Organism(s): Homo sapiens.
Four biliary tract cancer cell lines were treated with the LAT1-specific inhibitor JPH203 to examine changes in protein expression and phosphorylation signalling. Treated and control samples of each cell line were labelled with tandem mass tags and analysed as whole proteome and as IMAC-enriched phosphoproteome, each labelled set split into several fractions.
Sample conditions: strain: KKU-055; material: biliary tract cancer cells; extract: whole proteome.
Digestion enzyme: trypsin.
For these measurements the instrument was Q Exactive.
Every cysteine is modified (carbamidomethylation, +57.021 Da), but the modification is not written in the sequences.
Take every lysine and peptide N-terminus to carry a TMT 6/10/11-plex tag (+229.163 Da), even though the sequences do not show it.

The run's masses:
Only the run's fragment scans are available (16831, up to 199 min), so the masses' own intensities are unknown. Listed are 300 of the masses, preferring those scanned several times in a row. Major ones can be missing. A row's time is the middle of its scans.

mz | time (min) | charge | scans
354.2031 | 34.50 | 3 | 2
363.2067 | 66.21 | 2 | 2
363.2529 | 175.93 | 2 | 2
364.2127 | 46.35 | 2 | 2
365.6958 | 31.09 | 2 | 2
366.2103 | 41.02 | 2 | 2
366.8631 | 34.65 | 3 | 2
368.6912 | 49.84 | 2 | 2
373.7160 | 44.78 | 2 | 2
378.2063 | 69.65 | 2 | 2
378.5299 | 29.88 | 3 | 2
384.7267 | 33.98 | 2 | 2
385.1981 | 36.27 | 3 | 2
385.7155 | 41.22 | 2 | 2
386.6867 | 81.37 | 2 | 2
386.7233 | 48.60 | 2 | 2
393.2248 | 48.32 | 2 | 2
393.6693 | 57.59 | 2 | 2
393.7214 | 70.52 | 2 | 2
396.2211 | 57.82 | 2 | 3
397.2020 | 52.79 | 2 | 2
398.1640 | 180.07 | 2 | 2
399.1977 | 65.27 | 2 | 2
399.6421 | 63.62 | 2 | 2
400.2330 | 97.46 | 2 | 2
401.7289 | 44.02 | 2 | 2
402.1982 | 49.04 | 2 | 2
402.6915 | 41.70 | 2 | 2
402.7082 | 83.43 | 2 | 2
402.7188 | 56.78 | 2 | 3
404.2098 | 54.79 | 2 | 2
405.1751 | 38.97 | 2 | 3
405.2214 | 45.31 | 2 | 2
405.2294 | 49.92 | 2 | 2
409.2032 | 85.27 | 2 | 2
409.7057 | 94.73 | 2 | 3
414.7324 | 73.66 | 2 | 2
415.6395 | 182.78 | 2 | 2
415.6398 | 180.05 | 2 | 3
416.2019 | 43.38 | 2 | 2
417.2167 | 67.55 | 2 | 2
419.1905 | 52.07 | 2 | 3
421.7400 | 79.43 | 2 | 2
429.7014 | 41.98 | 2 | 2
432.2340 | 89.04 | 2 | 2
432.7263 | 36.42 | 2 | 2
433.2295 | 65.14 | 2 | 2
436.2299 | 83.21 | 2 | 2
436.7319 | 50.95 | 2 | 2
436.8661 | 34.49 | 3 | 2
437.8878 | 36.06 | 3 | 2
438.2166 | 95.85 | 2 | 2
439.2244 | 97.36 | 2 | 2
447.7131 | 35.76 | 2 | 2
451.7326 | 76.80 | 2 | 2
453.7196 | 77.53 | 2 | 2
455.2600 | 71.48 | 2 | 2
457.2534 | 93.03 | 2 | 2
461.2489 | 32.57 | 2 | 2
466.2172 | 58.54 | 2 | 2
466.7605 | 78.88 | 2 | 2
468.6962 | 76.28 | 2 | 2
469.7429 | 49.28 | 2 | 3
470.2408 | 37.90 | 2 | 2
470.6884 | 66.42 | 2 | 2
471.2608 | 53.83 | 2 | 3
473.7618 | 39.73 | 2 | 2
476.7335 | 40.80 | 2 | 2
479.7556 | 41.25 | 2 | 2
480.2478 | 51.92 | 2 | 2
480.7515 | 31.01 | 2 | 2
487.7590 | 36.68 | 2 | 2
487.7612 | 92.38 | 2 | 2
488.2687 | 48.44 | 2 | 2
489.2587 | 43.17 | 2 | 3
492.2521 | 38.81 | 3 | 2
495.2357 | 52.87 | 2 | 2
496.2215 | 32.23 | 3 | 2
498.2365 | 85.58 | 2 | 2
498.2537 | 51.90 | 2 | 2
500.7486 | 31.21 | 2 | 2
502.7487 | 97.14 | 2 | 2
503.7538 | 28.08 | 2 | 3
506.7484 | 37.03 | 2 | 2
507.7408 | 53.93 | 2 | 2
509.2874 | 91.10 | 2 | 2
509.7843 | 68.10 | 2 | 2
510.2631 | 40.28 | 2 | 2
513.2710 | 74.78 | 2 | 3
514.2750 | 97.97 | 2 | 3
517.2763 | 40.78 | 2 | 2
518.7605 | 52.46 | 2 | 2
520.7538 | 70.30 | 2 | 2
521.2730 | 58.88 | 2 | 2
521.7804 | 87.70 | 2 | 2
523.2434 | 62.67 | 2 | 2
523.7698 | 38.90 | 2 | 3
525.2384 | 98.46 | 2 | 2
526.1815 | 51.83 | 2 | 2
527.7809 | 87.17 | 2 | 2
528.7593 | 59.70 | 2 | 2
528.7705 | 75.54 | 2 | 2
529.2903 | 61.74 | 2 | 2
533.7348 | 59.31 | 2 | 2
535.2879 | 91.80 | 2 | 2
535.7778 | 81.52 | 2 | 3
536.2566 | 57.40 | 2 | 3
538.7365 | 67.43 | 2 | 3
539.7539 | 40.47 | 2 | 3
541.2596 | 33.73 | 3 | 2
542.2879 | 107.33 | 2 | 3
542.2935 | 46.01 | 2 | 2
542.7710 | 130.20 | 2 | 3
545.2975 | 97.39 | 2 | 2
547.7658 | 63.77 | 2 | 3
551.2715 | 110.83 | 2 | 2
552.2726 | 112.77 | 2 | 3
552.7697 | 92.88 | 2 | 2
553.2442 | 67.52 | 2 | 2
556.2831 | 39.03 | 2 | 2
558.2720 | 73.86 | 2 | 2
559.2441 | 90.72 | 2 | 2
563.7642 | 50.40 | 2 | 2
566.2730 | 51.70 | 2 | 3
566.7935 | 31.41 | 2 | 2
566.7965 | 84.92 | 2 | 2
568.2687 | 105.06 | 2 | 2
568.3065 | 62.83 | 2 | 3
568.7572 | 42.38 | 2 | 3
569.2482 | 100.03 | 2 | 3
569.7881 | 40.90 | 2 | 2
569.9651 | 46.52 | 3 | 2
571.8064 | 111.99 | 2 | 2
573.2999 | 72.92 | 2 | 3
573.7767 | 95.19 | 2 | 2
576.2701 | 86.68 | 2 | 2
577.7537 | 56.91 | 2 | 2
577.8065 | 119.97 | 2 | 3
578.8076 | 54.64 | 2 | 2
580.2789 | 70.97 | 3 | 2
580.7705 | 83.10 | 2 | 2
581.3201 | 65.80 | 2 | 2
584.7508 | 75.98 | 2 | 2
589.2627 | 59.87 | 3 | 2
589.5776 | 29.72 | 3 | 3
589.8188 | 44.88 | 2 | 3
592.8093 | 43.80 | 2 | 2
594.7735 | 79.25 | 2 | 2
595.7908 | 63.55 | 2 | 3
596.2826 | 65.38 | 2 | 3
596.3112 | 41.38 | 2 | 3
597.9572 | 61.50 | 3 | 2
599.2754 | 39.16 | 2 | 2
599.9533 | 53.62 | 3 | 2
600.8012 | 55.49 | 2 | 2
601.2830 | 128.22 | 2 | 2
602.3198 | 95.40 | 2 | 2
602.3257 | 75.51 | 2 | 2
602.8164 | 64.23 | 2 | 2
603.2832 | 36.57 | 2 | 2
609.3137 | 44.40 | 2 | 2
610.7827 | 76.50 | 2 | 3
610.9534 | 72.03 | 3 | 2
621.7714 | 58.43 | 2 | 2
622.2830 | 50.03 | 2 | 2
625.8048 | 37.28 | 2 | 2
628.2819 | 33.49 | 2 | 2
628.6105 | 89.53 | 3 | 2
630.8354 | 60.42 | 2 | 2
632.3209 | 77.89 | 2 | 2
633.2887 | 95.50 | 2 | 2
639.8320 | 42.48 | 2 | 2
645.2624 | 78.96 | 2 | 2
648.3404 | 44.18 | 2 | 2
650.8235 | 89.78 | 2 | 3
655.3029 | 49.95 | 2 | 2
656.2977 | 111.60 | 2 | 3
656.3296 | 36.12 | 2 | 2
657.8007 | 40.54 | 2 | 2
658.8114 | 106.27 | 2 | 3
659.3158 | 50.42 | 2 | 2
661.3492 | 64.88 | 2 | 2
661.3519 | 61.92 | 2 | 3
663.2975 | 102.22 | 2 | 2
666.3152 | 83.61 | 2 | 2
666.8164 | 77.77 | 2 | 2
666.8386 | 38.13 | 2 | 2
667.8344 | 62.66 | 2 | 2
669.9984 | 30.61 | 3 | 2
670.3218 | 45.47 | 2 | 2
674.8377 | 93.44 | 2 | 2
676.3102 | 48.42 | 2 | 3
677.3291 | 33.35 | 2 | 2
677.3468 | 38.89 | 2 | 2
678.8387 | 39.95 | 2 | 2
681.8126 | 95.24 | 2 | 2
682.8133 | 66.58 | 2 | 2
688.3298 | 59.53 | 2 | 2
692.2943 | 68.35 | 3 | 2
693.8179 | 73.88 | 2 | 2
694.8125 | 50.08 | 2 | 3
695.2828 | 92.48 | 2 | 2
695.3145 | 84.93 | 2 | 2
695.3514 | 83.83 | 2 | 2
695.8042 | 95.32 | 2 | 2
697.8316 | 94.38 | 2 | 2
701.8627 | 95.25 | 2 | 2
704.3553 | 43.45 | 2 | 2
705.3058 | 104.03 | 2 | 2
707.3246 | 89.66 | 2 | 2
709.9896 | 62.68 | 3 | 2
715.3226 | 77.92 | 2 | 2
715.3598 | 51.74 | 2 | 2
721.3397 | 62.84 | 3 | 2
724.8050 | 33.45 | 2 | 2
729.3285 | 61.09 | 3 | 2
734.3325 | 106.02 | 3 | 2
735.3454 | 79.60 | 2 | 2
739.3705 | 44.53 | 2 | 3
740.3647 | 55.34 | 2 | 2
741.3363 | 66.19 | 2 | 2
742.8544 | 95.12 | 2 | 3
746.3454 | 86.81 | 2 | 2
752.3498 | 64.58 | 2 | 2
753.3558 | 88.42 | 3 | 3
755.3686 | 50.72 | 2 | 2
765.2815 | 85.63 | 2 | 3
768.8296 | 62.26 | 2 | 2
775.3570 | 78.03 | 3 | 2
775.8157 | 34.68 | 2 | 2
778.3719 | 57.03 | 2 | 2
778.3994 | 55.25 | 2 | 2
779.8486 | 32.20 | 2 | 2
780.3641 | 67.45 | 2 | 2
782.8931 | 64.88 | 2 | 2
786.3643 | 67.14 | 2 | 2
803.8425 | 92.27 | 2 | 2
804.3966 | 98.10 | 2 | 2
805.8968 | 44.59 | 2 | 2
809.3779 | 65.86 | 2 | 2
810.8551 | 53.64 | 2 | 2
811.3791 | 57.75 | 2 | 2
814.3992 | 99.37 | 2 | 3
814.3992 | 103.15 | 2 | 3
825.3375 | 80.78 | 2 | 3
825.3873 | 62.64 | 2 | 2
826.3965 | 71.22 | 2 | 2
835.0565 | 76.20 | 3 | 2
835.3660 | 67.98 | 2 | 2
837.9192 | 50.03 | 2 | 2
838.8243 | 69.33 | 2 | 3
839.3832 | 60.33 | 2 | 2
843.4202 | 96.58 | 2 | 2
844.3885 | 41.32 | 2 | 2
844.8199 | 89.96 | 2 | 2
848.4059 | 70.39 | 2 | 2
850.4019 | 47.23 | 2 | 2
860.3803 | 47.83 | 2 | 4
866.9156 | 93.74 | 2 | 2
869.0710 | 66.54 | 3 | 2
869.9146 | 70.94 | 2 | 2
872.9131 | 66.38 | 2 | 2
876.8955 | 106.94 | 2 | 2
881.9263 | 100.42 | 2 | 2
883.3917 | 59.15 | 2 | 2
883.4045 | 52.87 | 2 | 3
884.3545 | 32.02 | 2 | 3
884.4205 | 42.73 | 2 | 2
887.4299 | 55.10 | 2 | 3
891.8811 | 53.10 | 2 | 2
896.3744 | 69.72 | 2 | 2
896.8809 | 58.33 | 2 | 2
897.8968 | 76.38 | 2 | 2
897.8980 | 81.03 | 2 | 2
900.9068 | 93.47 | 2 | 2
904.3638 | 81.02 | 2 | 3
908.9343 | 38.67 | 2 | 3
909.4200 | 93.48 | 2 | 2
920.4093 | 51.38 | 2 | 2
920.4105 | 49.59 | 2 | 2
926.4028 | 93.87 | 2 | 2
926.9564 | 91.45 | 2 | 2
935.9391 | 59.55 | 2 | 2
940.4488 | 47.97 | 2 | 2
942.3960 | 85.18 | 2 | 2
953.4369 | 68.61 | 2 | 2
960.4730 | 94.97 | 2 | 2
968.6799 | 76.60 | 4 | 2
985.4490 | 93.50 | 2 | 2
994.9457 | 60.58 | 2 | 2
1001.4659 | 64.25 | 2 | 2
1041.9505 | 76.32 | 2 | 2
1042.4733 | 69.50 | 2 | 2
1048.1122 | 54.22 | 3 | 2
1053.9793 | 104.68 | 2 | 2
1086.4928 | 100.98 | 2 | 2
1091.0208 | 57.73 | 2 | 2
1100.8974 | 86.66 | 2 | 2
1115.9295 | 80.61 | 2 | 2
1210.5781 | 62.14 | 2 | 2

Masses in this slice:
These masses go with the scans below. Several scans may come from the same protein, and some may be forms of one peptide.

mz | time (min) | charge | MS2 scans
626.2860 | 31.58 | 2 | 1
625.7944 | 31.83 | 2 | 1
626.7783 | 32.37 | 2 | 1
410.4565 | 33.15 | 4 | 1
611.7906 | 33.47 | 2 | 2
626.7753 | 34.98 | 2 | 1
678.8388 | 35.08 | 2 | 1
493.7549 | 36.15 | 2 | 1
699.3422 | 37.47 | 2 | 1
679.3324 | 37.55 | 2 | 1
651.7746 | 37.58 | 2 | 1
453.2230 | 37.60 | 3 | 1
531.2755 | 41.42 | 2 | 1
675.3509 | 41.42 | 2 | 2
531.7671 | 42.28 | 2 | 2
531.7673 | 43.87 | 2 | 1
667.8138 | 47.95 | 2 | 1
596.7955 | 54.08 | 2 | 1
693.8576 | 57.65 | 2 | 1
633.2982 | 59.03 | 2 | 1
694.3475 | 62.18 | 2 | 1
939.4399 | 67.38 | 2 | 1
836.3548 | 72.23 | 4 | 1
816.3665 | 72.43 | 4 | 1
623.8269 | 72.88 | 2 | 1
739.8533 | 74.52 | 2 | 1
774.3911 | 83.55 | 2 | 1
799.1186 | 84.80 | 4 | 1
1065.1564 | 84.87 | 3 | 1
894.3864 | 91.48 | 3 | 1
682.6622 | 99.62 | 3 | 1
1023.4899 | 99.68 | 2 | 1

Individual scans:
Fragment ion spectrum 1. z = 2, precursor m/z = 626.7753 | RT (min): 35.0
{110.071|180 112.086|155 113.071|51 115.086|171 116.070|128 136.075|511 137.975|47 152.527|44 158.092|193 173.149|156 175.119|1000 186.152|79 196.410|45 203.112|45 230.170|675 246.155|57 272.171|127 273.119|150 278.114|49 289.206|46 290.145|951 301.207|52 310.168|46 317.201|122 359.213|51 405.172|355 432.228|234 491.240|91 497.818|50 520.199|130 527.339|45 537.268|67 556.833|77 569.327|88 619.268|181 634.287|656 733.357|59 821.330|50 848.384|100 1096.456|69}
Peak assignments:
  112.086 Imm-R-NH3
  158.092 y1-NH3
  175.119 y1
  230.170 whole tag
  273.119 y2-NH3
  289.206 a1
  290.145 y2
  317.201 b1
  405.172 y3
  432.228 b2
  520.199 y4
  619.268 y5
  634.287 b4
  733.357 b5
  821.330 y7
  848.384 b6
Best match: SDSDVN(+0.98)N(+0.98)DR - 0.99
Source protein: Ubiquitin carboxyl-terminal hydrolase 47 (USP47, Q96K76)

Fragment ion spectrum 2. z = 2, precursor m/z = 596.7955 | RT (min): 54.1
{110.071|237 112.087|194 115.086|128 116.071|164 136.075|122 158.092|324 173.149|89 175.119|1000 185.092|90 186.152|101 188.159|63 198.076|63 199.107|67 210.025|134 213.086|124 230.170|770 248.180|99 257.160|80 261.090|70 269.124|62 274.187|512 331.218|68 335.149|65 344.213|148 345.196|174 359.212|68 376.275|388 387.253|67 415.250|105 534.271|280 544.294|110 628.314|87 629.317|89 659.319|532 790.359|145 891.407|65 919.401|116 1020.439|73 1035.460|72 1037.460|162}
Peak assignments:
  112.087 Imm-R-NH3
  158.092 y1-NH3
  175.119 y1
  230.170 whole tag
  257.160 y2-NH3
  261.090 ME internal
  274.187 y2
  344.213 b1
  387.253 a2
  415.250 b2
  534.271 y4
  544.294 b3
  659.319 b4
  790.359 b5
  891.407 a6
  919.401 b6
Best match: NAEDMEVR - 0.99
Source protein: Butyrophilin subfamily 2 member A1 (BTN2A1, Q7KYR7) (or a close relative)

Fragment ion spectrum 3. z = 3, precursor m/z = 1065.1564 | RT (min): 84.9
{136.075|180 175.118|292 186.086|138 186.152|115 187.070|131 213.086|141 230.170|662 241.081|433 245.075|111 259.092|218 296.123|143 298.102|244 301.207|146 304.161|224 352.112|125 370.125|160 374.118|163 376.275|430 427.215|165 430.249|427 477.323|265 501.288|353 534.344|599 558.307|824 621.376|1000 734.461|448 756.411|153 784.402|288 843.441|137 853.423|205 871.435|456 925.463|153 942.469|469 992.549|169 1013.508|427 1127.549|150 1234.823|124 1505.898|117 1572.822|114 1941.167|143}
Peak assignments:
  186.086 GQ internal
  187.070 EG internal
  230.170 whole tag
  241.081 EE-H2O internal
  245.075 ED internal
  259.092 EE internal
  301.207 b1
  374.118 EDE internal
  376.275 y1
  430.249 b2
  477.323 y2
  501.288 b3
  534.344 y3
  558.307 b4
  621.376 y4
  734.461 y5
  756.411 a6
  784.402 b6
  843.441 a7
  853.423 b7-H2O
  871.435 b7
  942.469 b8
  992.549 y7
  1013.508 b9
  1127.549 b11
Best match: AEAGPESAAGGQEEEEGEDEEELSGTK - 0.99
Source protein: Zinc finger CCCH-type with G patch domain-containing protein (ZGPAT, Q8N5A5)

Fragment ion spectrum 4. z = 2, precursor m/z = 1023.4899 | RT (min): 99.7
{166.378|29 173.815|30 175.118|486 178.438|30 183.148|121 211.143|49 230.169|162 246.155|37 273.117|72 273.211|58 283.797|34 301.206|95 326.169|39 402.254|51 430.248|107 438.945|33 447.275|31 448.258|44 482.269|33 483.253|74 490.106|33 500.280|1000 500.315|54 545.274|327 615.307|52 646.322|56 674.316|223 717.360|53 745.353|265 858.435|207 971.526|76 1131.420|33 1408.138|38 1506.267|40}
Peak assignments:
  175.118 y1
  183.148 PI-CO internal
  211.143 PI internal
  230.169 whole tag
  273.117 y2-NH3
  273.211 a1
  301.206 b1
  326.169 DPI internal
  402.254 a2
  430.248 b2
  482.269 y4-H2O
  483.253 y4-NH3
  500.280 y4
  545.274 b3
  615.307 y5
  646.322 a4
  674.316 b4
  717.360 a5
  745.353 b5
  858.435 b6
  971.526 b7
Best match: AEDEALLSEEDDPIDR - 0.99
Source protein: Neurogenic locus notch homolog protein 2 (NOTCH2, Q04721)

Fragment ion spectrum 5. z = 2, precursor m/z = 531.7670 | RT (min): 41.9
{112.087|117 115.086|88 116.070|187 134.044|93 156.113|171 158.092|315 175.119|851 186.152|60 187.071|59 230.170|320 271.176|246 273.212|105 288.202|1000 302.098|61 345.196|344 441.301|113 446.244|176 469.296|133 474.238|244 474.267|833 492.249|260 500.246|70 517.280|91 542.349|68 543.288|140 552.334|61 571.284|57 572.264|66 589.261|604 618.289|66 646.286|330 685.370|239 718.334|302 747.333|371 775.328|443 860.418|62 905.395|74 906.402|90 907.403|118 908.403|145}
Peak assignments:
  112.087 Imm-R-NH3
  158.092 y1-NH3
  175.119 y1
  187.071 GE internal
  230.170 whole tag
  271.176 y2-NH3
  288.202 y2
  302.098 EN(+0.98)G internal
  345.196 b1
  446.244 a2
  474.238 b2
  474.267 y4
  571.284 y5-H2O
  572.264 y5-NH3
  589.261 b3
  618.289 a4
  646.286 b4
  718.334 y6
  747.333 a5
  775.328 b5
Best match: DEN(+0.98)GELR - 0.99
Source protein: Protein phosphatase 1G (PPM1G, O15355)

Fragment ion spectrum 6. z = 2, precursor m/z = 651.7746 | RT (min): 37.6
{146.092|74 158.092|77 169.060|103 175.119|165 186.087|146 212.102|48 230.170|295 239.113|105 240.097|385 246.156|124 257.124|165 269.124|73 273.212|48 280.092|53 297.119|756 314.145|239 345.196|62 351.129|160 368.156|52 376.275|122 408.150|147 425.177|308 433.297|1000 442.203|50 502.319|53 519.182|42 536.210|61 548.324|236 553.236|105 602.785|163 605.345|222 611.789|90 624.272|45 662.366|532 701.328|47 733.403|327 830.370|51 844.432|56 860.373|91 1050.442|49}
Peak assignments:
  158.092 y1-NH3
  175.119 y1
  230.170 whole tag
  246.156 y2
  345.196 b1
  602.785 parent-H3PO4++
  701.328 b5-H3PO4
  830.370 b6-H3PO4
  860.373 y8-H3PO4
Best match: DSAS(+79.97)EEEAR - 0.50 / DS(+79.97)ASEEEAR - 0.40
Localization is not certain.
Source protein: Cell growth-regulating nucleolar protein (LYAR, Q9NX58)

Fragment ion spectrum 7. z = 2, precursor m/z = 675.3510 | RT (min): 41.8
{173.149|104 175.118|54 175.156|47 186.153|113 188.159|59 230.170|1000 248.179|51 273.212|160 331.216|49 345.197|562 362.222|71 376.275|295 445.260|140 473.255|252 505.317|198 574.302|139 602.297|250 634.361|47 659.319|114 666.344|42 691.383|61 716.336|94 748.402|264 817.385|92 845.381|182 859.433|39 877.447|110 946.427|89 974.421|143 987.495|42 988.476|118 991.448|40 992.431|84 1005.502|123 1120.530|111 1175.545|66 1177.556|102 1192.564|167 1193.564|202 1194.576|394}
Peak assignments:
  230.170 whole tag
  345.197 b1
  376.275 y1
  445.260 a2
  473.255 b2
  505.317 y2
  574.302 a3
  602.297 b3
  634.361 y3
  659.319 b4
  666.344 parent-H2O++
  691.383 y4
  716.336 b5
  748.402 y5
  817.385 a6
  845.381 b6
  859.433 y6-H2O
  877.447 y6
  946.427 a7
  974.421 b7
  987.495 y7-H2O
  988.476 y7-NH3
  1005.502 y7
Best match: DQEGGEEK - 0.99
Source protein: Protein diaphanous homolog 1 (DIAPH1, O60610)

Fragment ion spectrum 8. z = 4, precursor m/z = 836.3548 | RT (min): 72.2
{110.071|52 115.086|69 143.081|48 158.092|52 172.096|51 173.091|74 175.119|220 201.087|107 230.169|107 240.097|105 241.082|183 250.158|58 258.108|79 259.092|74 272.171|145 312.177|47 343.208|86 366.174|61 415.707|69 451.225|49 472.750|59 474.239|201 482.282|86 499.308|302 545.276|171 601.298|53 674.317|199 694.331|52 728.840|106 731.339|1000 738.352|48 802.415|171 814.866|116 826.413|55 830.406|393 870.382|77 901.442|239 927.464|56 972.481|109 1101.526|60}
Peak assignments:
  115.086 AA-CO internal
  143.081 AA internal
  158.092 y1-NH3
  173.091 AT internal
  175.119 y1
  201.087 AE internal
  230.169 whole tag
  240.097 EQ-H2O internal
  241.082 EE-H2O internal
  250.158 y4++
  258.108 EQ internal
  259.092 EE internal
  272.171 y2
  472.750 y9++
  474.239 b2
  482.282 y4-NH3
  499.308 y4
  545.276 b3
  601.298 y11++
  674.317 b4
  694.331 y13++
  728.840 y14-H3PO4++
  731.339 b5
  802.415 a6
  814.866 y16-H3PO4++
  826.413 y8-NH3
  830.406 b6
  901.442 b7
  927.464 y9-NH3
  972.481 b8
  1101.526 b9
Best match: EDAEGVAAEEEQEGDS(+79.97)GEQETGATDARPR - 0.98
Source protein: DnaJ homolog subfamily C member 1 (DNAJC1, Q96KC8)

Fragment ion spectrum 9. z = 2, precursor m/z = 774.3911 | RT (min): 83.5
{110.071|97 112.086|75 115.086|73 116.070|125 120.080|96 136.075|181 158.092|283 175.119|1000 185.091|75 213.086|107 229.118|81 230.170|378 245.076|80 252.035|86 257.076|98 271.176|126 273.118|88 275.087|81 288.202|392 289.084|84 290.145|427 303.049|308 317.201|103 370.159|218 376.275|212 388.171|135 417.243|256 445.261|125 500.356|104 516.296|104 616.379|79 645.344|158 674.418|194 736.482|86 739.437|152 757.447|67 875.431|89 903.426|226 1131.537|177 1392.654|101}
Peak assignments:
  112.086 Imm-R-NH3
  158.092 y1-NH3
  175.119 y1
  229.118 ID internal
  230.170 whole tag
  245.076 DE internal
  271.176 y2-NH3
  288.202 y2
  317.201 b1
  417.243 y3
  445.261 b2
  516.296 b3
  645.344 b4
  875.431 a6
  903.426 b6
  1131.537 b8
Best match: SQAEEEIDEIR - 0.99
Source protein: FK506-binding protein 15 (FKBP15, Q5T1M5)

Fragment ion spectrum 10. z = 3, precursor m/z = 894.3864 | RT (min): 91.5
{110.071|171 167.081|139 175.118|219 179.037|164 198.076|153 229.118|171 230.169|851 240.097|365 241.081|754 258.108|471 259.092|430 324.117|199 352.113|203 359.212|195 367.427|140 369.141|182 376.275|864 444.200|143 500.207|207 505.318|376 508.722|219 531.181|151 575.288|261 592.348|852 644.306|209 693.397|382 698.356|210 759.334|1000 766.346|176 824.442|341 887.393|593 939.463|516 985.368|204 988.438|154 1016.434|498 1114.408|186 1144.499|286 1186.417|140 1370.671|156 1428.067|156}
Peak assignments:
  229.118 ID internal
  230.169 whole tag
  240.097 QE-H2O internal
  241.081 EE-H2O internal
  258.108 QE internal
  259.092 EE internal
  359.212 b1
  376.275 y1
  505.318 y2
  575.288 b3
  592.348 y3
  644.306 b4-H3PO4
  693.397 y4
  759.334 b5-H3PO4
  824.442 y5
  887.393 b6-H3PO4
  939.463 y6
  985.368 b6
  1016.434 b7-H3PO4
  1114.408 b7
  1144.499 b8-H3PO4
Best match: ESES(+79.97)DQEQEEEIDMTSEK - 0.95
Source protein: Ankyrin-2 (ANK2, Q01484)

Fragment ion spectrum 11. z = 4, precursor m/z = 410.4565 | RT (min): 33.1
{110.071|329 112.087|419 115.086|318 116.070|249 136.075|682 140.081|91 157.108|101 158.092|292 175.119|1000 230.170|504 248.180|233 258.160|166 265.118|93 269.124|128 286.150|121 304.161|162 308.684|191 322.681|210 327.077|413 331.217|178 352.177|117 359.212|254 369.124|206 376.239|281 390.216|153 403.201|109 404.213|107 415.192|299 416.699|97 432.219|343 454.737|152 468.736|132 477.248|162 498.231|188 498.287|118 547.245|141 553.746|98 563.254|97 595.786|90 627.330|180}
Peak assignments:
  112.087 Imm-R-NH3
  136.075 Imm-Y
  157.108 y1-H2O
  158.092 y1-NH3
  175.119 y1
  230.170 whole tag
  258.160 b2++
  286.150 y2-H2O
  304.161 y2
  322.681 b3++
  331.217 a1
  352.177 y5++
  359.212 b1
  403.201 b7+++
  404.213 b4++
  415.192 y3-NH3
  416.699 y6++
  432.219 y3
  468.736 b5++
  498.231 y7++
  498.287 b2-NH3
  547.245 y4
  553.746 y8-H2O++
  595.786 b7-NH3++
  627.330 b3-NH3
Best match: EREYERDQER - 0.99
Source protein: Regulator of nonsense transcripts 3B (UPF3B, Q9BZI7)

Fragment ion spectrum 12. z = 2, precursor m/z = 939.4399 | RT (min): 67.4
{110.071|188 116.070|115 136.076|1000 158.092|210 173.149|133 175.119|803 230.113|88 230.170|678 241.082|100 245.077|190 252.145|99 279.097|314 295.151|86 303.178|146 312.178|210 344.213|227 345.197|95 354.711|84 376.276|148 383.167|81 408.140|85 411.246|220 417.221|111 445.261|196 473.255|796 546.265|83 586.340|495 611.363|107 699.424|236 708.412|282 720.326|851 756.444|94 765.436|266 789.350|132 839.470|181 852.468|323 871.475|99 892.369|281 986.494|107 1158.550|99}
Peak assignments:
  158.092 y1-NH3
  175.119 y1
  230.170 whole tag
  303.178 y2
  344.213 b1
  417.221 y3
  445.261 a2
  473.255 b2
  546.265 y4
  586.340 b3
  699.424 b4
  720.326 y6
  756.444 b5
  871.475 b6
  892.369 y8
  986.494 b7
  1158.550 b9
Best match: NELLGDDGN(+0.98)SSENQR - 0.99
Source protein: Vesicle transport through interaction with t-SNAREs homolog 1A (VTI1A, Q96AJ9)

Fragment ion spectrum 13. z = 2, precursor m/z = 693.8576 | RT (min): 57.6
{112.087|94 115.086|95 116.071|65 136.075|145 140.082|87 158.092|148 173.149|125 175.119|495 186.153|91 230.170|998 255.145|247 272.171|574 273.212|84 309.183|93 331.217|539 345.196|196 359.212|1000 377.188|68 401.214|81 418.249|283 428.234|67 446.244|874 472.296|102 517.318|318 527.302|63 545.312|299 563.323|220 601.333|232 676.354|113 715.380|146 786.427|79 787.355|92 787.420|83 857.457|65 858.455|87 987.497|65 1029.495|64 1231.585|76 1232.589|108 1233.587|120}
Peak assignments:
  112.087 Imm-R-NH3
  158.092 y1-NH3
  175.119 y1
  230.170 whole tag
  255.145 y2-NH3
  272.171 y2
  331.217 a1
  359.212 b1
  401.214 y3
  472.296 b2
  601.333 b3
  715.380 b4
  857.457 b6
Best match: EIENAAEEPR - 0.99
Source protein: Ubiquitin carboxyl-terminal hydrolase 47 (USP47, Q96K76) (or a close relative)

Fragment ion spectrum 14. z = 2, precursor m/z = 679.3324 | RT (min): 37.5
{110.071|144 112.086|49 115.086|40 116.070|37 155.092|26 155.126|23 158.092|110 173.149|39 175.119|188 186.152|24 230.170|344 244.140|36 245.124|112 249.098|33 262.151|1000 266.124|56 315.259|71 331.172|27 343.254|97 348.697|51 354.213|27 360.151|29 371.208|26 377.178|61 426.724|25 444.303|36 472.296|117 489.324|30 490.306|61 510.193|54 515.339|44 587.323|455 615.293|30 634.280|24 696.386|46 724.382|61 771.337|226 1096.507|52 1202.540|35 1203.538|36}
Peak assignments:
  110.071 Imm-H
  112.086 Imm-R-NH3
  158.092 y1-NH3
  175.119 y1
  230.170 whole tag
  244.140 y2-H2O
  245.124 y2-NH3
  262.151 y2
  266.124 HQ internal
  315.259 a1
  343.254 b1
  360.151 y3-NH3
  377.178 y3
  426.724 b5++
  444.303 a2
  472.296 b2
  510.193 EN(+0.98)HQ internal
  587.323 b3
  634.280 y5
  696.386 a4
  724.382 b4
  771.337 y6
  1096.507 b7
Best match: LEN(+0.98)HQEN(+0.98)SR - 0.99
Source protein: Cell growth-regulating nucleolar protein (LYAR, Q9NX58)

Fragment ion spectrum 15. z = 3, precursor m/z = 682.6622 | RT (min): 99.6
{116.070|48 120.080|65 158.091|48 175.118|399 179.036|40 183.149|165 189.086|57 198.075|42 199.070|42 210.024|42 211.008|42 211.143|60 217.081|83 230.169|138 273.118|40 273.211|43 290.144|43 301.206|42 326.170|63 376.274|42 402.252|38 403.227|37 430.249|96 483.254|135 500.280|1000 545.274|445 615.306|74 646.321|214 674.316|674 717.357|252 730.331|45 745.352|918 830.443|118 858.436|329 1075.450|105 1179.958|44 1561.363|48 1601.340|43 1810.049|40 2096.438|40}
Same neutral mass as scan 4, in a different charge state and at about the same time. The peaks in common include that scan's b2, b3, b4, b5, b6, y1, y4 and y5.
Peak assignments:
  158.091 y1-NH3
  175.118 y1
  183.149 PI-CO internal
  189.086 SE-CO internal
  199.070 SE-H2O internal
  211.143 PI internal
  217.081 SE internal
  230.169 whole tag
  273.118 y2-NH3
  273.211 a1
  290.144 y2
  301.206 b1
  326.170 DPI internal
  402.252 a2
  403.227 y3
  430.249 b2
  483.254 y4-NH3
  500.280 y4
  545.274 b3
  615.306 y5
  646.321 a4
  674.316 b4
  717.357 a5
  730.331 y6
  745.352 b5
  830.443 a6
  858.436 b6
  1075.450 y9
Best match: AEDEALLSEEDDPIDR - 0.99
Source protein: Neurogenic locus notch homolog protein 2 (NOTCH2, Q04721)

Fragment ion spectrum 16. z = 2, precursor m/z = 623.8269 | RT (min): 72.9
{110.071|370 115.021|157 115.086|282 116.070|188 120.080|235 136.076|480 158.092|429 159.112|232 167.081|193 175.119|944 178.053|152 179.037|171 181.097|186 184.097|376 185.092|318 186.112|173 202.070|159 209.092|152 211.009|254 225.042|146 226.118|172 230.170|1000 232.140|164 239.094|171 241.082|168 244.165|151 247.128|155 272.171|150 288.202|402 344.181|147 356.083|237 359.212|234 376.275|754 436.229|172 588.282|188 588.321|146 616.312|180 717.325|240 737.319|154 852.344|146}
Peak assignments:
  158.092 y1-NH3
  175.119 y1
  230.170 whole tag
  288.202 y2
  588.282 b3
  717.325 b4
Best match: NEDELELR - 0.65
Source protein: Vinexin (SORBS3, O60504) (or a close relative), if the peptide is right

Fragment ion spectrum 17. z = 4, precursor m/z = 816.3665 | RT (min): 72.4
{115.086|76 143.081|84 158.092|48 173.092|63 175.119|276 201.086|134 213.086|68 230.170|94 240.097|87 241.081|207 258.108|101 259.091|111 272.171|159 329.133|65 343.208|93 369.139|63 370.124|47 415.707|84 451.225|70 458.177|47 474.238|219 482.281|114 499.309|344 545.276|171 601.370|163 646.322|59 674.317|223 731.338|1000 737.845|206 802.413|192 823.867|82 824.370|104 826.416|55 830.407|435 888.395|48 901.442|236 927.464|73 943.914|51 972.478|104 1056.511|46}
Against scan 8, the neutral mass is about 79.95 Da lighter. The peaks in common include that scan's b4, b5, b6, b7, b8, y1, y2 and y4.
Peak assignments:
  115.086 AA-CO internal
  143.081 AA internal
  158.092 y1-NH3
  173.092 AT internal
  175.119 y1
  201.086 AE internal
  230.170 whole tag
  240.097 EQ-H2O internal
  241.081 EE-H2O internal
  258.108 EQ internal
  259.091 EE internal
  272.171 y2
  474.238 b2
  482.281 y4-NH3
  499.309 y4
  545.276 b3
  646.322 a4
  674.317 b4
  731.338 b5
  737.845 y14++
  802.413 a6
  823.867 y16++
  824.370 y16++ isotope
  826.416 y8-NH3
  830.407 b6
  888.395 y17++
  901.442 b7
  927.464 y9-NH3
  943.914 y18-NH3++
  972.478 b8
  1056.511 y10-NH3
Best match: EDAEGVAAEEEQEGDSGEQETGATDARPR - 0.90
Source protein: DnaJ homolog subfamily C member 1 (DNAJC1, Q96KC8)

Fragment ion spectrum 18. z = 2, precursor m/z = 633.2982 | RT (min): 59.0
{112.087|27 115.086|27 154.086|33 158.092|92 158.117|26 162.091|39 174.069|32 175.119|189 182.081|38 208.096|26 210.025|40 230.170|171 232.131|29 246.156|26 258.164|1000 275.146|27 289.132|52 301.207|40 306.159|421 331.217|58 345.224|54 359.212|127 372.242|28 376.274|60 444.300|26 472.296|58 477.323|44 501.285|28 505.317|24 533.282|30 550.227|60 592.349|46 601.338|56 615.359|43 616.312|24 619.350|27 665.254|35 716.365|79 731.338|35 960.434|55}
Peak assignments:
  112.087 Imm-R-NH3
  158.092 y1-NH3
  175.119 y1
  230.170 whole tag
  289.132 y2-NH3
  306.159 y2
  331.217 a1
  359.212 b1
  444.300 a2
  472.296 b2
  550.227 y4
  601.338 b3
  665.254 y5
  716.365 b4
  960.434 b6
Best match: EIEN(+0.98)EDMR - 0.99
Source protein: Protein diaphanous homolog 1 (DIAPH1, O60610)

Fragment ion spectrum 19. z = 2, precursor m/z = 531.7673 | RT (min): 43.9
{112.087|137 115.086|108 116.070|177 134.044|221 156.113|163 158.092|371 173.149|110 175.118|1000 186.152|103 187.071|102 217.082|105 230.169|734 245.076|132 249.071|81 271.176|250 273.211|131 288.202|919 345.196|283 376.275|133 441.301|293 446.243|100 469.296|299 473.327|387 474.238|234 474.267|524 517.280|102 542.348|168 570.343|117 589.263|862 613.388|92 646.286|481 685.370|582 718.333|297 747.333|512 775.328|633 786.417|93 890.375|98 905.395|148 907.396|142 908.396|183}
Same precursor as scan 5, but 2 min later. The peaks in common include that scan's b2, b3, b4, b5, y1, y2, y4 and y6.
Peak assignments:
  112.087 Imm-R-NH3
  158.092 y1-NH3
  175.118 y1
  187.071 GE internal
  217.082 EN(+0.98)-CO internal
  230.169 whole tag
  245.076 EN(+0.98) internal
  271.176 y2-NH3
  288.202 y2
  345.196 b1
  446.243 a2
  474.238 b2
  474.267 y4
  589.263 b3
  646.286 b4
  718.333 y6
  747.333 a5
  775.328 b5
Best match: DEN(+0.98)GELR - 0.99
Source protein: Protein phosphatase 1G (PPM1G, O15355)

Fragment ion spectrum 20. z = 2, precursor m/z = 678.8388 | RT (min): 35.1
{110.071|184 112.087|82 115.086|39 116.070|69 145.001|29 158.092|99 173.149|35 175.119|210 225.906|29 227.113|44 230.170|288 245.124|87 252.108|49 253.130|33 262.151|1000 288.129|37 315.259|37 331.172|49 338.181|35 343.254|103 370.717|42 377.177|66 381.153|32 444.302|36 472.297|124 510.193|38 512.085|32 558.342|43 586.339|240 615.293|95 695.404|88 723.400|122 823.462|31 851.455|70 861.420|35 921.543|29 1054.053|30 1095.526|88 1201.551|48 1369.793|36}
Against scan 14, this peptide measures about 0.99 Da lighter. Recurring here: that scan's b1, b2, y1, y2 and y3. Shifted by that mass: scan 14's b3 to 586.339, b4 to 723.400, b7 to 1095.526.
Peak assignments:
  110.071 Imm-H
  112.087 Imm-R-NH3
  158.092 y1-NH3
  175.119 y1
  230.170 whole tag
  245.124 y2-NH3
  252.108 NH internal
  262.151 y2
  315.259 a1
  343.254 b1
  377.177 y3
  381.153 ENH internal
  444.302 a2
  472.297 b2
  510.193 HQEN(+0.98) internal
  558.342 a3
  586.339 b3
  695.404 a4
  723.400 b4
  823.462 a5
  851.455 b5
  1095.526 b7
Best match: LENHQEN(+0.98)SR - 0.99
Source protein: Cell growth-regulating nucleolar protein (LYAR, Q9NX58)

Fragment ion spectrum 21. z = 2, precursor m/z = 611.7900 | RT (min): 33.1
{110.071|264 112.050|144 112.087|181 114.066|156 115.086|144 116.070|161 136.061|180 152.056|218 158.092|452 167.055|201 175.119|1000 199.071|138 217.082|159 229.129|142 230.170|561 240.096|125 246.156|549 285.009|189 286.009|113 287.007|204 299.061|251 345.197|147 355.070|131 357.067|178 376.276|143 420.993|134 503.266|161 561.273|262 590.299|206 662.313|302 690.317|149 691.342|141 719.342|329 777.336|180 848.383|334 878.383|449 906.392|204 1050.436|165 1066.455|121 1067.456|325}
Peak assignments:
  112.087 Imm-R-NH3
  158.092 y1-NH3
  175.119 y1
  229.129 y2-NH3
  230.170 whole tag
  246.156 y2
  345.197 b1
  503.266 b3
  590.299 b4
  691.342 a5
  719.342 b5
  848.383 b6
  878.383 y8
Best match: DSASEEEAR - 0.99
Source protein: Cell growth-regulating nucleolar protein (LYAR, Q9NX58)

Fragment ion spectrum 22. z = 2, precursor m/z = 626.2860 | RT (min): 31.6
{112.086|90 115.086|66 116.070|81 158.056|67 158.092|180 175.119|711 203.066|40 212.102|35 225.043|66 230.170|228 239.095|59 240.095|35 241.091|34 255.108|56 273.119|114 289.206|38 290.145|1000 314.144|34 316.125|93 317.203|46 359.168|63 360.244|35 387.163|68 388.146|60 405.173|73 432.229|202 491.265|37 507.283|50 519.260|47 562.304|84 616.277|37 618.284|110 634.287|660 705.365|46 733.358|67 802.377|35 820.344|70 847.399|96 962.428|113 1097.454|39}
Against scan 1, the neutral mass is about 0.98 Da lighter. The peaks in common include scan 1's b1, b2, b4, b5, y1, y2 and y3. Moved by the same mass: that scan's b6 to 847.399, y5 to 618.284, y7 to 820.344.
Peak assignments:
  112.086 Imm-R-NH3
  158.092 y1-NH3
  175.119 y1
  203.066 DS internal
  230.170 whole tag
  273.119 y2-NH3
  289.206 a1
  290.145 y2
  317.203 b1
  387.163 y3-H2O
  388.146 y3-NH3
  405.173 y3
  432.229 b2
  491.265 a3
  519.260 b3
  616.277 b4-H2O
  618.284 y5
  634.287 b4
  705.365 a5
  733.358 b5
  820.344 y7
  847.399 b6
  962.428 b7
Best match: SDSDVNN(+0.98)DR - 0.99
Source protein: Ubiquitin carboxyl-terminal hydrolase 47 (USP47, Q96K76)

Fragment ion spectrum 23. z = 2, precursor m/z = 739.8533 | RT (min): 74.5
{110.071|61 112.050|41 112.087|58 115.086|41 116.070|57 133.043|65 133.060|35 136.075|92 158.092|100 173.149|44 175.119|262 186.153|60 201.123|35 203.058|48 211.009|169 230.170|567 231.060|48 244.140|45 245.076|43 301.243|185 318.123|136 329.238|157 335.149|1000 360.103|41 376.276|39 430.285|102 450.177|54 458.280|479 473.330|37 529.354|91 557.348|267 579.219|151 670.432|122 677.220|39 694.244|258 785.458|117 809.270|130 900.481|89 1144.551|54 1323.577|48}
Peak assignments:
  112.087 Imm-R-NH3
  133.043 Imm-C(cam)
  158.092 y1-NH3
  175.119 y1
  230.170 whole tag
  231.060 N(+0.98)D internal
  245.076 DE internal
  301.243 a1
  318.123 y2-NH3
  329.238 b1
  335.149 y2
  360.103 N(+0.98)DE internal
  430.285 a2
  450.177 y3
  458.280 b2
  529.354 a3
  557.348 b3
  579.219 y4
  670.432 b4
  677.220 y5-NH3
  694.244 y5
  785.458 b5
  809.270 y6
  900.481 b6
  1144.551 b8
Best match: VEVLN(+0.98)DEDCR - 0.99
Source protein: Nucleoredoxin (NXN, Q6DKJ4)

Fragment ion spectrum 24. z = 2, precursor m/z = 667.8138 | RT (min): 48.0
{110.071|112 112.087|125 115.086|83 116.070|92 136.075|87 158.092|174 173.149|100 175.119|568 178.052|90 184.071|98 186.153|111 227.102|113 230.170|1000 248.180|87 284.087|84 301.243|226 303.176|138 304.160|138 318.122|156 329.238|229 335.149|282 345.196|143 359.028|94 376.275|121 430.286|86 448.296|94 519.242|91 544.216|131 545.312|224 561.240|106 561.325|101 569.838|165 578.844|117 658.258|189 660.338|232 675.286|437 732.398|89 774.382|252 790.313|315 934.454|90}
Peak assignments:
  112.087 Imm-R-NH3
  158.092 y1-NH3
  175.119 y1
  227.102 PE internal
  230.170 whole tag
  301.243 a1
  318.122 y2-NH3
  329.238 b1
  335.149 y2
  430.286 b2
  544.216 y4-NH3
  545.312 b3
  561.240 y4
  658.258 y5-NH3
  660.338 b4
  675.286 y5
  774.382 b5
  790.313 y6
Best match: VTN(+0.98)DNPECR - 0.99
Source protein: CCN family member 1 (CCN1, O00622)

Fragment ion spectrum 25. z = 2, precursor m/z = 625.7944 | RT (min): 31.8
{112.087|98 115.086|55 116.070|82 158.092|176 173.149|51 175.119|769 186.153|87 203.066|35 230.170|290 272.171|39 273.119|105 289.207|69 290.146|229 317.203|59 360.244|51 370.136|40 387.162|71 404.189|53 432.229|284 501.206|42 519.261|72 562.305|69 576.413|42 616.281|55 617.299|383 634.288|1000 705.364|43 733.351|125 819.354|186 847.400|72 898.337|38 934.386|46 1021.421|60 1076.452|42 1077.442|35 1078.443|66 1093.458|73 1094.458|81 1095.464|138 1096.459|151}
Against scan 22, this peptide measures about 0.98 Da lighter. The peaks in common include scan 22's b1, b2, b3, b4, b5, b6, y1 and y2. Moved by the same mass: scan 22's y3 to 404.189, y5 to 617.299, y7 to 819.354.
Peak assignments:
  112.087 Imm-R-NH3
  158.092 y1-NH3
  175.119 y1
  203.066 DS internal
  230.170 whole tag
  273.119 y2-NH3
  289.207 a1
  290.146 y2
  317.203 b1
  387.162 y3-NH3
  404.189 y3
  432.229 b2
  501.206 y4-NH3
  519.261 b3
  616.281 b4-H2O
  617.299 y5
  634.288 b4
  705.364 a5
  733.351 b5
  819.354 y7
  847.400 b6
  934.386 y8
Best match: SDSDVNNDR - 0.99
Source protein: Ubiquitin carboxyl-terminal hydrolase 47 (USP47, Q96K76)

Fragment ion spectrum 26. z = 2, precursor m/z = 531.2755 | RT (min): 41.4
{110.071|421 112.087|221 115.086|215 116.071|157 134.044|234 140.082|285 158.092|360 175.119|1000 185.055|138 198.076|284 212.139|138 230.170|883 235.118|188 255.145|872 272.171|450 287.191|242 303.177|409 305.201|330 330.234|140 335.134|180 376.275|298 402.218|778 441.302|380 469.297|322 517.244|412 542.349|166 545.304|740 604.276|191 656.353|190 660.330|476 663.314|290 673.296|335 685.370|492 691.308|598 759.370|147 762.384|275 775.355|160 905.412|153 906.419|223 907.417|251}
Peak assignments:
  112.087 Imm-R-NH3
  158.092 y1-NH3
  175.119 y1
  230.170 whole tag
  255.145 y2-NH3
  272.171 y2
  287.191 b1
  402.218 b2
  517.244 b3
  545.304 y5
  604.276 b4
  660.330 y6
  663.314 a5
  673.296 b5-H2O
  691.308 b5
  775.355 y7
Best match: GN(+0.98)DSSVPR - 0.99
Source protein: Sec1 family domain-containing protein 1 (SCFD1, Q8WVM8)

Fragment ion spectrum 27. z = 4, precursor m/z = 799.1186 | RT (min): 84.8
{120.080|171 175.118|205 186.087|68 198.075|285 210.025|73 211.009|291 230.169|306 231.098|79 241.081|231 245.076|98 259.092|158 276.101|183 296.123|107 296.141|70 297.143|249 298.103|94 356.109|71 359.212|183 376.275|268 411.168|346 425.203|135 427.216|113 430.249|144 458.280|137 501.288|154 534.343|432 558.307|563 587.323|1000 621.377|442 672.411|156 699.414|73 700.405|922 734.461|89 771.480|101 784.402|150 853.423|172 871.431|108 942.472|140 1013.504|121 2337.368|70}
Same neutral mass as scan 3, in a different charge state and at about the same time. The peaks in common include scan 3's b6, b7, b8, b9, y1, y3, y4 and y5.
Peak assignments:
  186.087 AGG internal
  230.169 whole tag
  376.275 y1
  430.249 b2
  501.288 b3
  534.343 y3
  558.307 b4
  621.377 y4
  734.461 y5
  784.402 b6
  853.423 b7-H2O
  871.431 b7
  942.472 b8
  1013.504 b9
Best match: AEAGPESAAGGQEEEEGEDEEELSGTK - 0.90
Source protein: Zinc finger CCCH-type with G patch domain-containing protein (ZGPAT, Q8N5A5)

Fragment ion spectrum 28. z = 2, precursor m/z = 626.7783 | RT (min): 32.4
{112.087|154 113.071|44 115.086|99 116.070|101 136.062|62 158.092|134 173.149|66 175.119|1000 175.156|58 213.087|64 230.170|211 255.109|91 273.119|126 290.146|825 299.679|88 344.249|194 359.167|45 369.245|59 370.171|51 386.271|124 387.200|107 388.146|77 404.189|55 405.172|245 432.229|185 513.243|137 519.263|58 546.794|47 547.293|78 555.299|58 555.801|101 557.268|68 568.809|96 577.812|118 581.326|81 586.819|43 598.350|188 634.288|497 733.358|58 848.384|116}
Same precursor as scan 1, but 3 min earlier. The peaks in common include scan 1's b2, b4, b5, b6, y1, y2 and y3.
Peak assignments:
  112.087 Imm-R-NH3
  158.092 y1-NH3
  175.119 y1
  230.170 whole tag
  273.119 y2-NH3
  290.146 y2
  388.146 y3-NH3
  405.172 y3
  432.229 b2
  519.263 b3
  634.288 b4
  733.358 b5
  848.384 b6
Best match: SDSDVN(+0.98)N(+0.98)DR - 0.99
Source protein: Ubiquitin carboxyl-terminal hydrolase 47 (USP47, Q96K76)

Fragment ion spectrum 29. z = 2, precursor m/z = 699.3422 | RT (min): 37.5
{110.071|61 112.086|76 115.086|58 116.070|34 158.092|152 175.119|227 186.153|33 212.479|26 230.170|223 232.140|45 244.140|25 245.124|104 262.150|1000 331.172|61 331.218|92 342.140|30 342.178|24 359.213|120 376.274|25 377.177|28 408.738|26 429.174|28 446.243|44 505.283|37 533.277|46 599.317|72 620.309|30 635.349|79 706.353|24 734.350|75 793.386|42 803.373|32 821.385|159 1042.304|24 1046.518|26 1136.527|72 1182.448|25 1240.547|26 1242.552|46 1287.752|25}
Peak assignments:
  112.086 Imm-R-NH3
  158.092 y1-NH3
  175.119 y1
  230.170 whole tag
  244.140 y2-H2O
  245.124 y2-NH3
  262.150 y2
  331.218 a1
  359.213 b1
  377.177 y3
  446.243 b2
  505.283 a3
  533.277 b3
  620.309 b4
  706.353 a5
  734.350 b5
  793.386 a6
  803.373 b6-H2O
  821.385 b6
  1136.527 b9
Best match: ESSSNSLSN(+0.98)SR - 0.99
Source protein: Putative RNA-binding protein 15B (RBM15B, Q8NDT2)

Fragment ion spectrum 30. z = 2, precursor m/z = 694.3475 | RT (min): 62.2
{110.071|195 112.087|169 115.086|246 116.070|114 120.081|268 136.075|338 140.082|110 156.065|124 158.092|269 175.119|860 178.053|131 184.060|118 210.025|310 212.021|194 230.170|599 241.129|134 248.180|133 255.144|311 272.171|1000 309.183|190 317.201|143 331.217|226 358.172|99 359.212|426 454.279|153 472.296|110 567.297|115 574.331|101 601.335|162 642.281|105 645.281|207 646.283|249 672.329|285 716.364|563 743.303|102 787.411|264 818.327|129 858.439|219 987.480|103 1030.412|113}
Relative to scan 13, the neutral mass is about 0.98 Da heavier. Shared peaks include scan 13's b1, b2, b3, y1 and y2. Shifted by that mass: that scan's b4 to 716.364, b6 to 858.439.
Peak assignments:
  112.087 Imm-R-NH3
  158.092 y1-NH3
  175.119 y1
  230.170 whole tag
  255.144 y2-NH3
  272.171 y2
  331.217 a1
  359.212 b1
  472.296 b2
  601.335 b3
  672.329 y6
  716.364 b4
  858.439 b6
  987.480 b7
Best match: EIEN(+0.98)AAEEPR - 0.99
Source protein: Ubiquitin carboxyl-terminal hydrolase 47 (USP47, Q96K76) (or a close relative)

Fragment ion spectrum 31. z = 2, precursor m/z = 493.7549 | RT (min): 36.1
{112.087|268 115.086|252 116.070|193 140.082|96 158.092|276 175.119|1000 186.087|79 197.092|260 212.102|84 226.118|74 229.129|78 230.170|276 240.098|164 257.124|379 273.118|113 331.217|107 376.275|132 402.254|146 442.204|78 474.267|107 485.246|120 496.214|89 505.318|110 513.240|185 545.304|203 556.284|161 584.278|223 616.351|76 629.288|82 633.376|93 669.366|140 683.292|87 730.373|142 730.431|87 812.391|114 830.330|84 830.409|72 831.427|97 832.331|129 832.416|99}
Peak assignments: nothing assigned
Best match: not identified

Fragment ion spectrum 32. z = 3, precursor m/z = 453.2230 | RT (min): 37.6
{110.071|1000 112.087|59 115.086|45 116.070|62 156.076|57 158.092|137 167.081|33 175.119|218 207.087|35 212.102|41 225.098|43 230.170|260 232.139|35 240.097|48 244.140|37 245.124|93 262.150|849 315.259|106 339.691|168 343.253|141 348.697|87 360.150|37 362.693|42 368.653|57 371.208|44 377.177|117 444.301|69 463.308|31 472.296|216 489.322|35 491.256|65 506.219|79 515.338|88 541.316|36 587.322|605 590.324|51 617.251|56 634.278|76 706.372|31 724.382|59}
The same neutral mass as scan 14, at another charge and at about the same time. Shared peaks include that scan's b1, b2, b3, b4, y1, y2, y3 and y5.
Peak assignments:
  110.071 Imm-H
  112.087 Imm-R-NH3
  158.092 y1-NH3
  175.119 y1
  230.170 whole tag
  244.140 y2-H2O
  245.124 y2-NH3
  262.150 y2
  315.259 a1
  343.253 b1
  360.150 y3-NH3
  362.693 b4++
  377.177 y3
  444.301 a2
  472.296 b2
  506.219 y4
  587.322 b3
  617.251 y5-NH3
  634.278 y5
  706.372 b4-H2O
  724.382 b4
Best match: LEN(+0.98)HQEN(+0.98)SR - 0.99
Source protein: Cell growth-regulating nucleolar protein (LYAR, Q9NX58)

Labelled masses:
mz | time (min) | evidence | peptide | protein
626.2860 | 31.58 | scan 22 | SDSDVNN(+0.98)DR | USP47
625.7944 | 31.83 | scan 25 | SDSDVNNDR | USP47
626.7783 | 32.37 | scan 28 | SDSDVN(+0.98)N(+0.98)DR | USP47
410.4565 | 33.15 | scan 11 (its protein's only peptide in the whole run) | EREYERDQER | UPF3B (rests on one peptide)
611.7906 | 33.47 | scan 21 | DSASEEEAR | LYAR
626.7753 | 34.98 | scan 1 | SDSDVN(+0.98)N(+0.98)DR | USP47
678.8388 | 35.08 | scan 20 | LENHQEN(+0.98)SR | LYAR
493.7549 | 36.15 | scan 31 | unknown | -
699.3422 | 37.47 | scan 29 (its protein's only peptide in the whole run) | ESSSNSLSN(+0.98)SR | RBM15B (rests on one peptide)
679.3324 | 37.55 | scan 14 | LEN(+0.98)HQEN(+0.98)SR | LYAR
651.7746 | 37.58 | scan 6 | DSAS(+79.97)EEEAR (site uncertain) | LYAR
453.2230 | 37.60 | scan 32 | LEN(+0.98)HQEN(+0.98)SR | LYAR
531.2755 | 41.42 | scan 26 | GN(+0.98)DSSVPR | SCFD1
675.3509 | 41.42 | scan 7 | DQEGGEEK | DIAPH1
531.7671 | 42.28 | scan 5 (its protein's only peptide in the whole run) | DEN(+0.98)GELR | PPM1G (rests on one peptide)
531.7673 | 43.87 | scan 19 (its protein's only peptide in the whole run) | DEN(+0.98)GELR | PPM1G (rests on one peptide)
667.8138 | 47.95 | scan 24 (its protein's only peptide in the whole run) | VTN(+0.98)DNPECR | CCN1 (rests on one peptide)
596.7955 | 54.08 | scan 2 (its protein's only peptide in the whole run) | NAEDMEVR | BTN2A1 (or a close relative) (rests on one peptide)
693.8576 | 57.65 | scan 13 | EIENAAEEPR | USP47 (or a close relative)
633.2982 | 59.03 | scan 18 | EIEN(+0.98)EDMR | DIAPH1
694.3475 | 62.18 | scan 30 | EIEN(+0.98)AAEEPR | USP47 (or a close relative)
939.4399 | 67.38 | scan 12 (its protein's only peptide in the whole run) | NELLGDDGN(+0.98)SSENQR | VTI1A (rests on one peptide)
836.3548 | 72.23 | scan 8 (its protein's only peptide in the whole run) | EDAEGVAAEEEQEGDS(+79.97)GEQETGATDARPR | DNAJC1 (rests on one peptide)
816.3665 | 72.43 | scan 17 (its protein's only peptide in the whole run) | EDAEGVAAEEEQEGDSGEQETGATDARPR | DNAJC1 (rests on one peptide)
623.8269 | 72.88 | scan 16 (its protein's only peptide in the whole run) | NEDELELR (uncertain) | SORBS3 (or a close relative), if the peptide is right (rests on one peptide)
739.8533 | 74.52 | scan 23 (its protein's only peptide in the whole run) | VEVLN(+0.98)DEDCR | NXN (rests on one peptide)
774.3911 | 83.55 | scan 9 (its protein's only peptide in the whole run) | SQAEEEIDEIR | FKBP15 (rests on one peptide)
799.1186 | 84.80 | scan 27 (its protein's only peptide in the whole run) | AEAGPESAAGGQEEEEGEDEEELSGTK | ZGPAT (rests on one peptide)
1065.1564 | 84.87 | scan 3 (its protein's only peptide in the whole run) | AEAGPESAAGGQEEEEGEDEEELSGTK | ZGPAT (rests on one peptide)
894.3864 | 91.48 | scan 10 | ESES(+79.97)DQEQEEEIDMTSEK | ANK2
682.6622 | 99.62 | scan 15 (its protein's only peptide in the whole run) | AEDEALLSEEDDPIDR | NOTCH2 (rests on one peptide)
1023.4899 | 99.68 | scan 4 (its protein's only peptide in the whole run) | AEDEALLSEEDDPIDR | NOTCH2 (rests on one peptide)

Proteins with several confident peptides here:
- Scans 1, 13, 22, 25, 28 and 30: 2 peptides of Ubiquitin carboxyl-terminal hydrolase 47 (USP47, Q96K76). These scans cover residues 33-42 and 944-952 of its 1375 residues. 1 of the peptides could also come from a close relative.
- Scans 6, 14, 20, 21 and 32: 2 peptides of Cell growth-regulating nucleolar protein (LYAR, Q9NX58). These scans cover residues 208-216 and 257-265 of its 379 residues.
- Scans 7 and 18: 2 peptides of Protein diaphanous homolog 1 (DIAPH1, O60610). These scans cover residues 352-359 and 831-838 of its 1272 residues.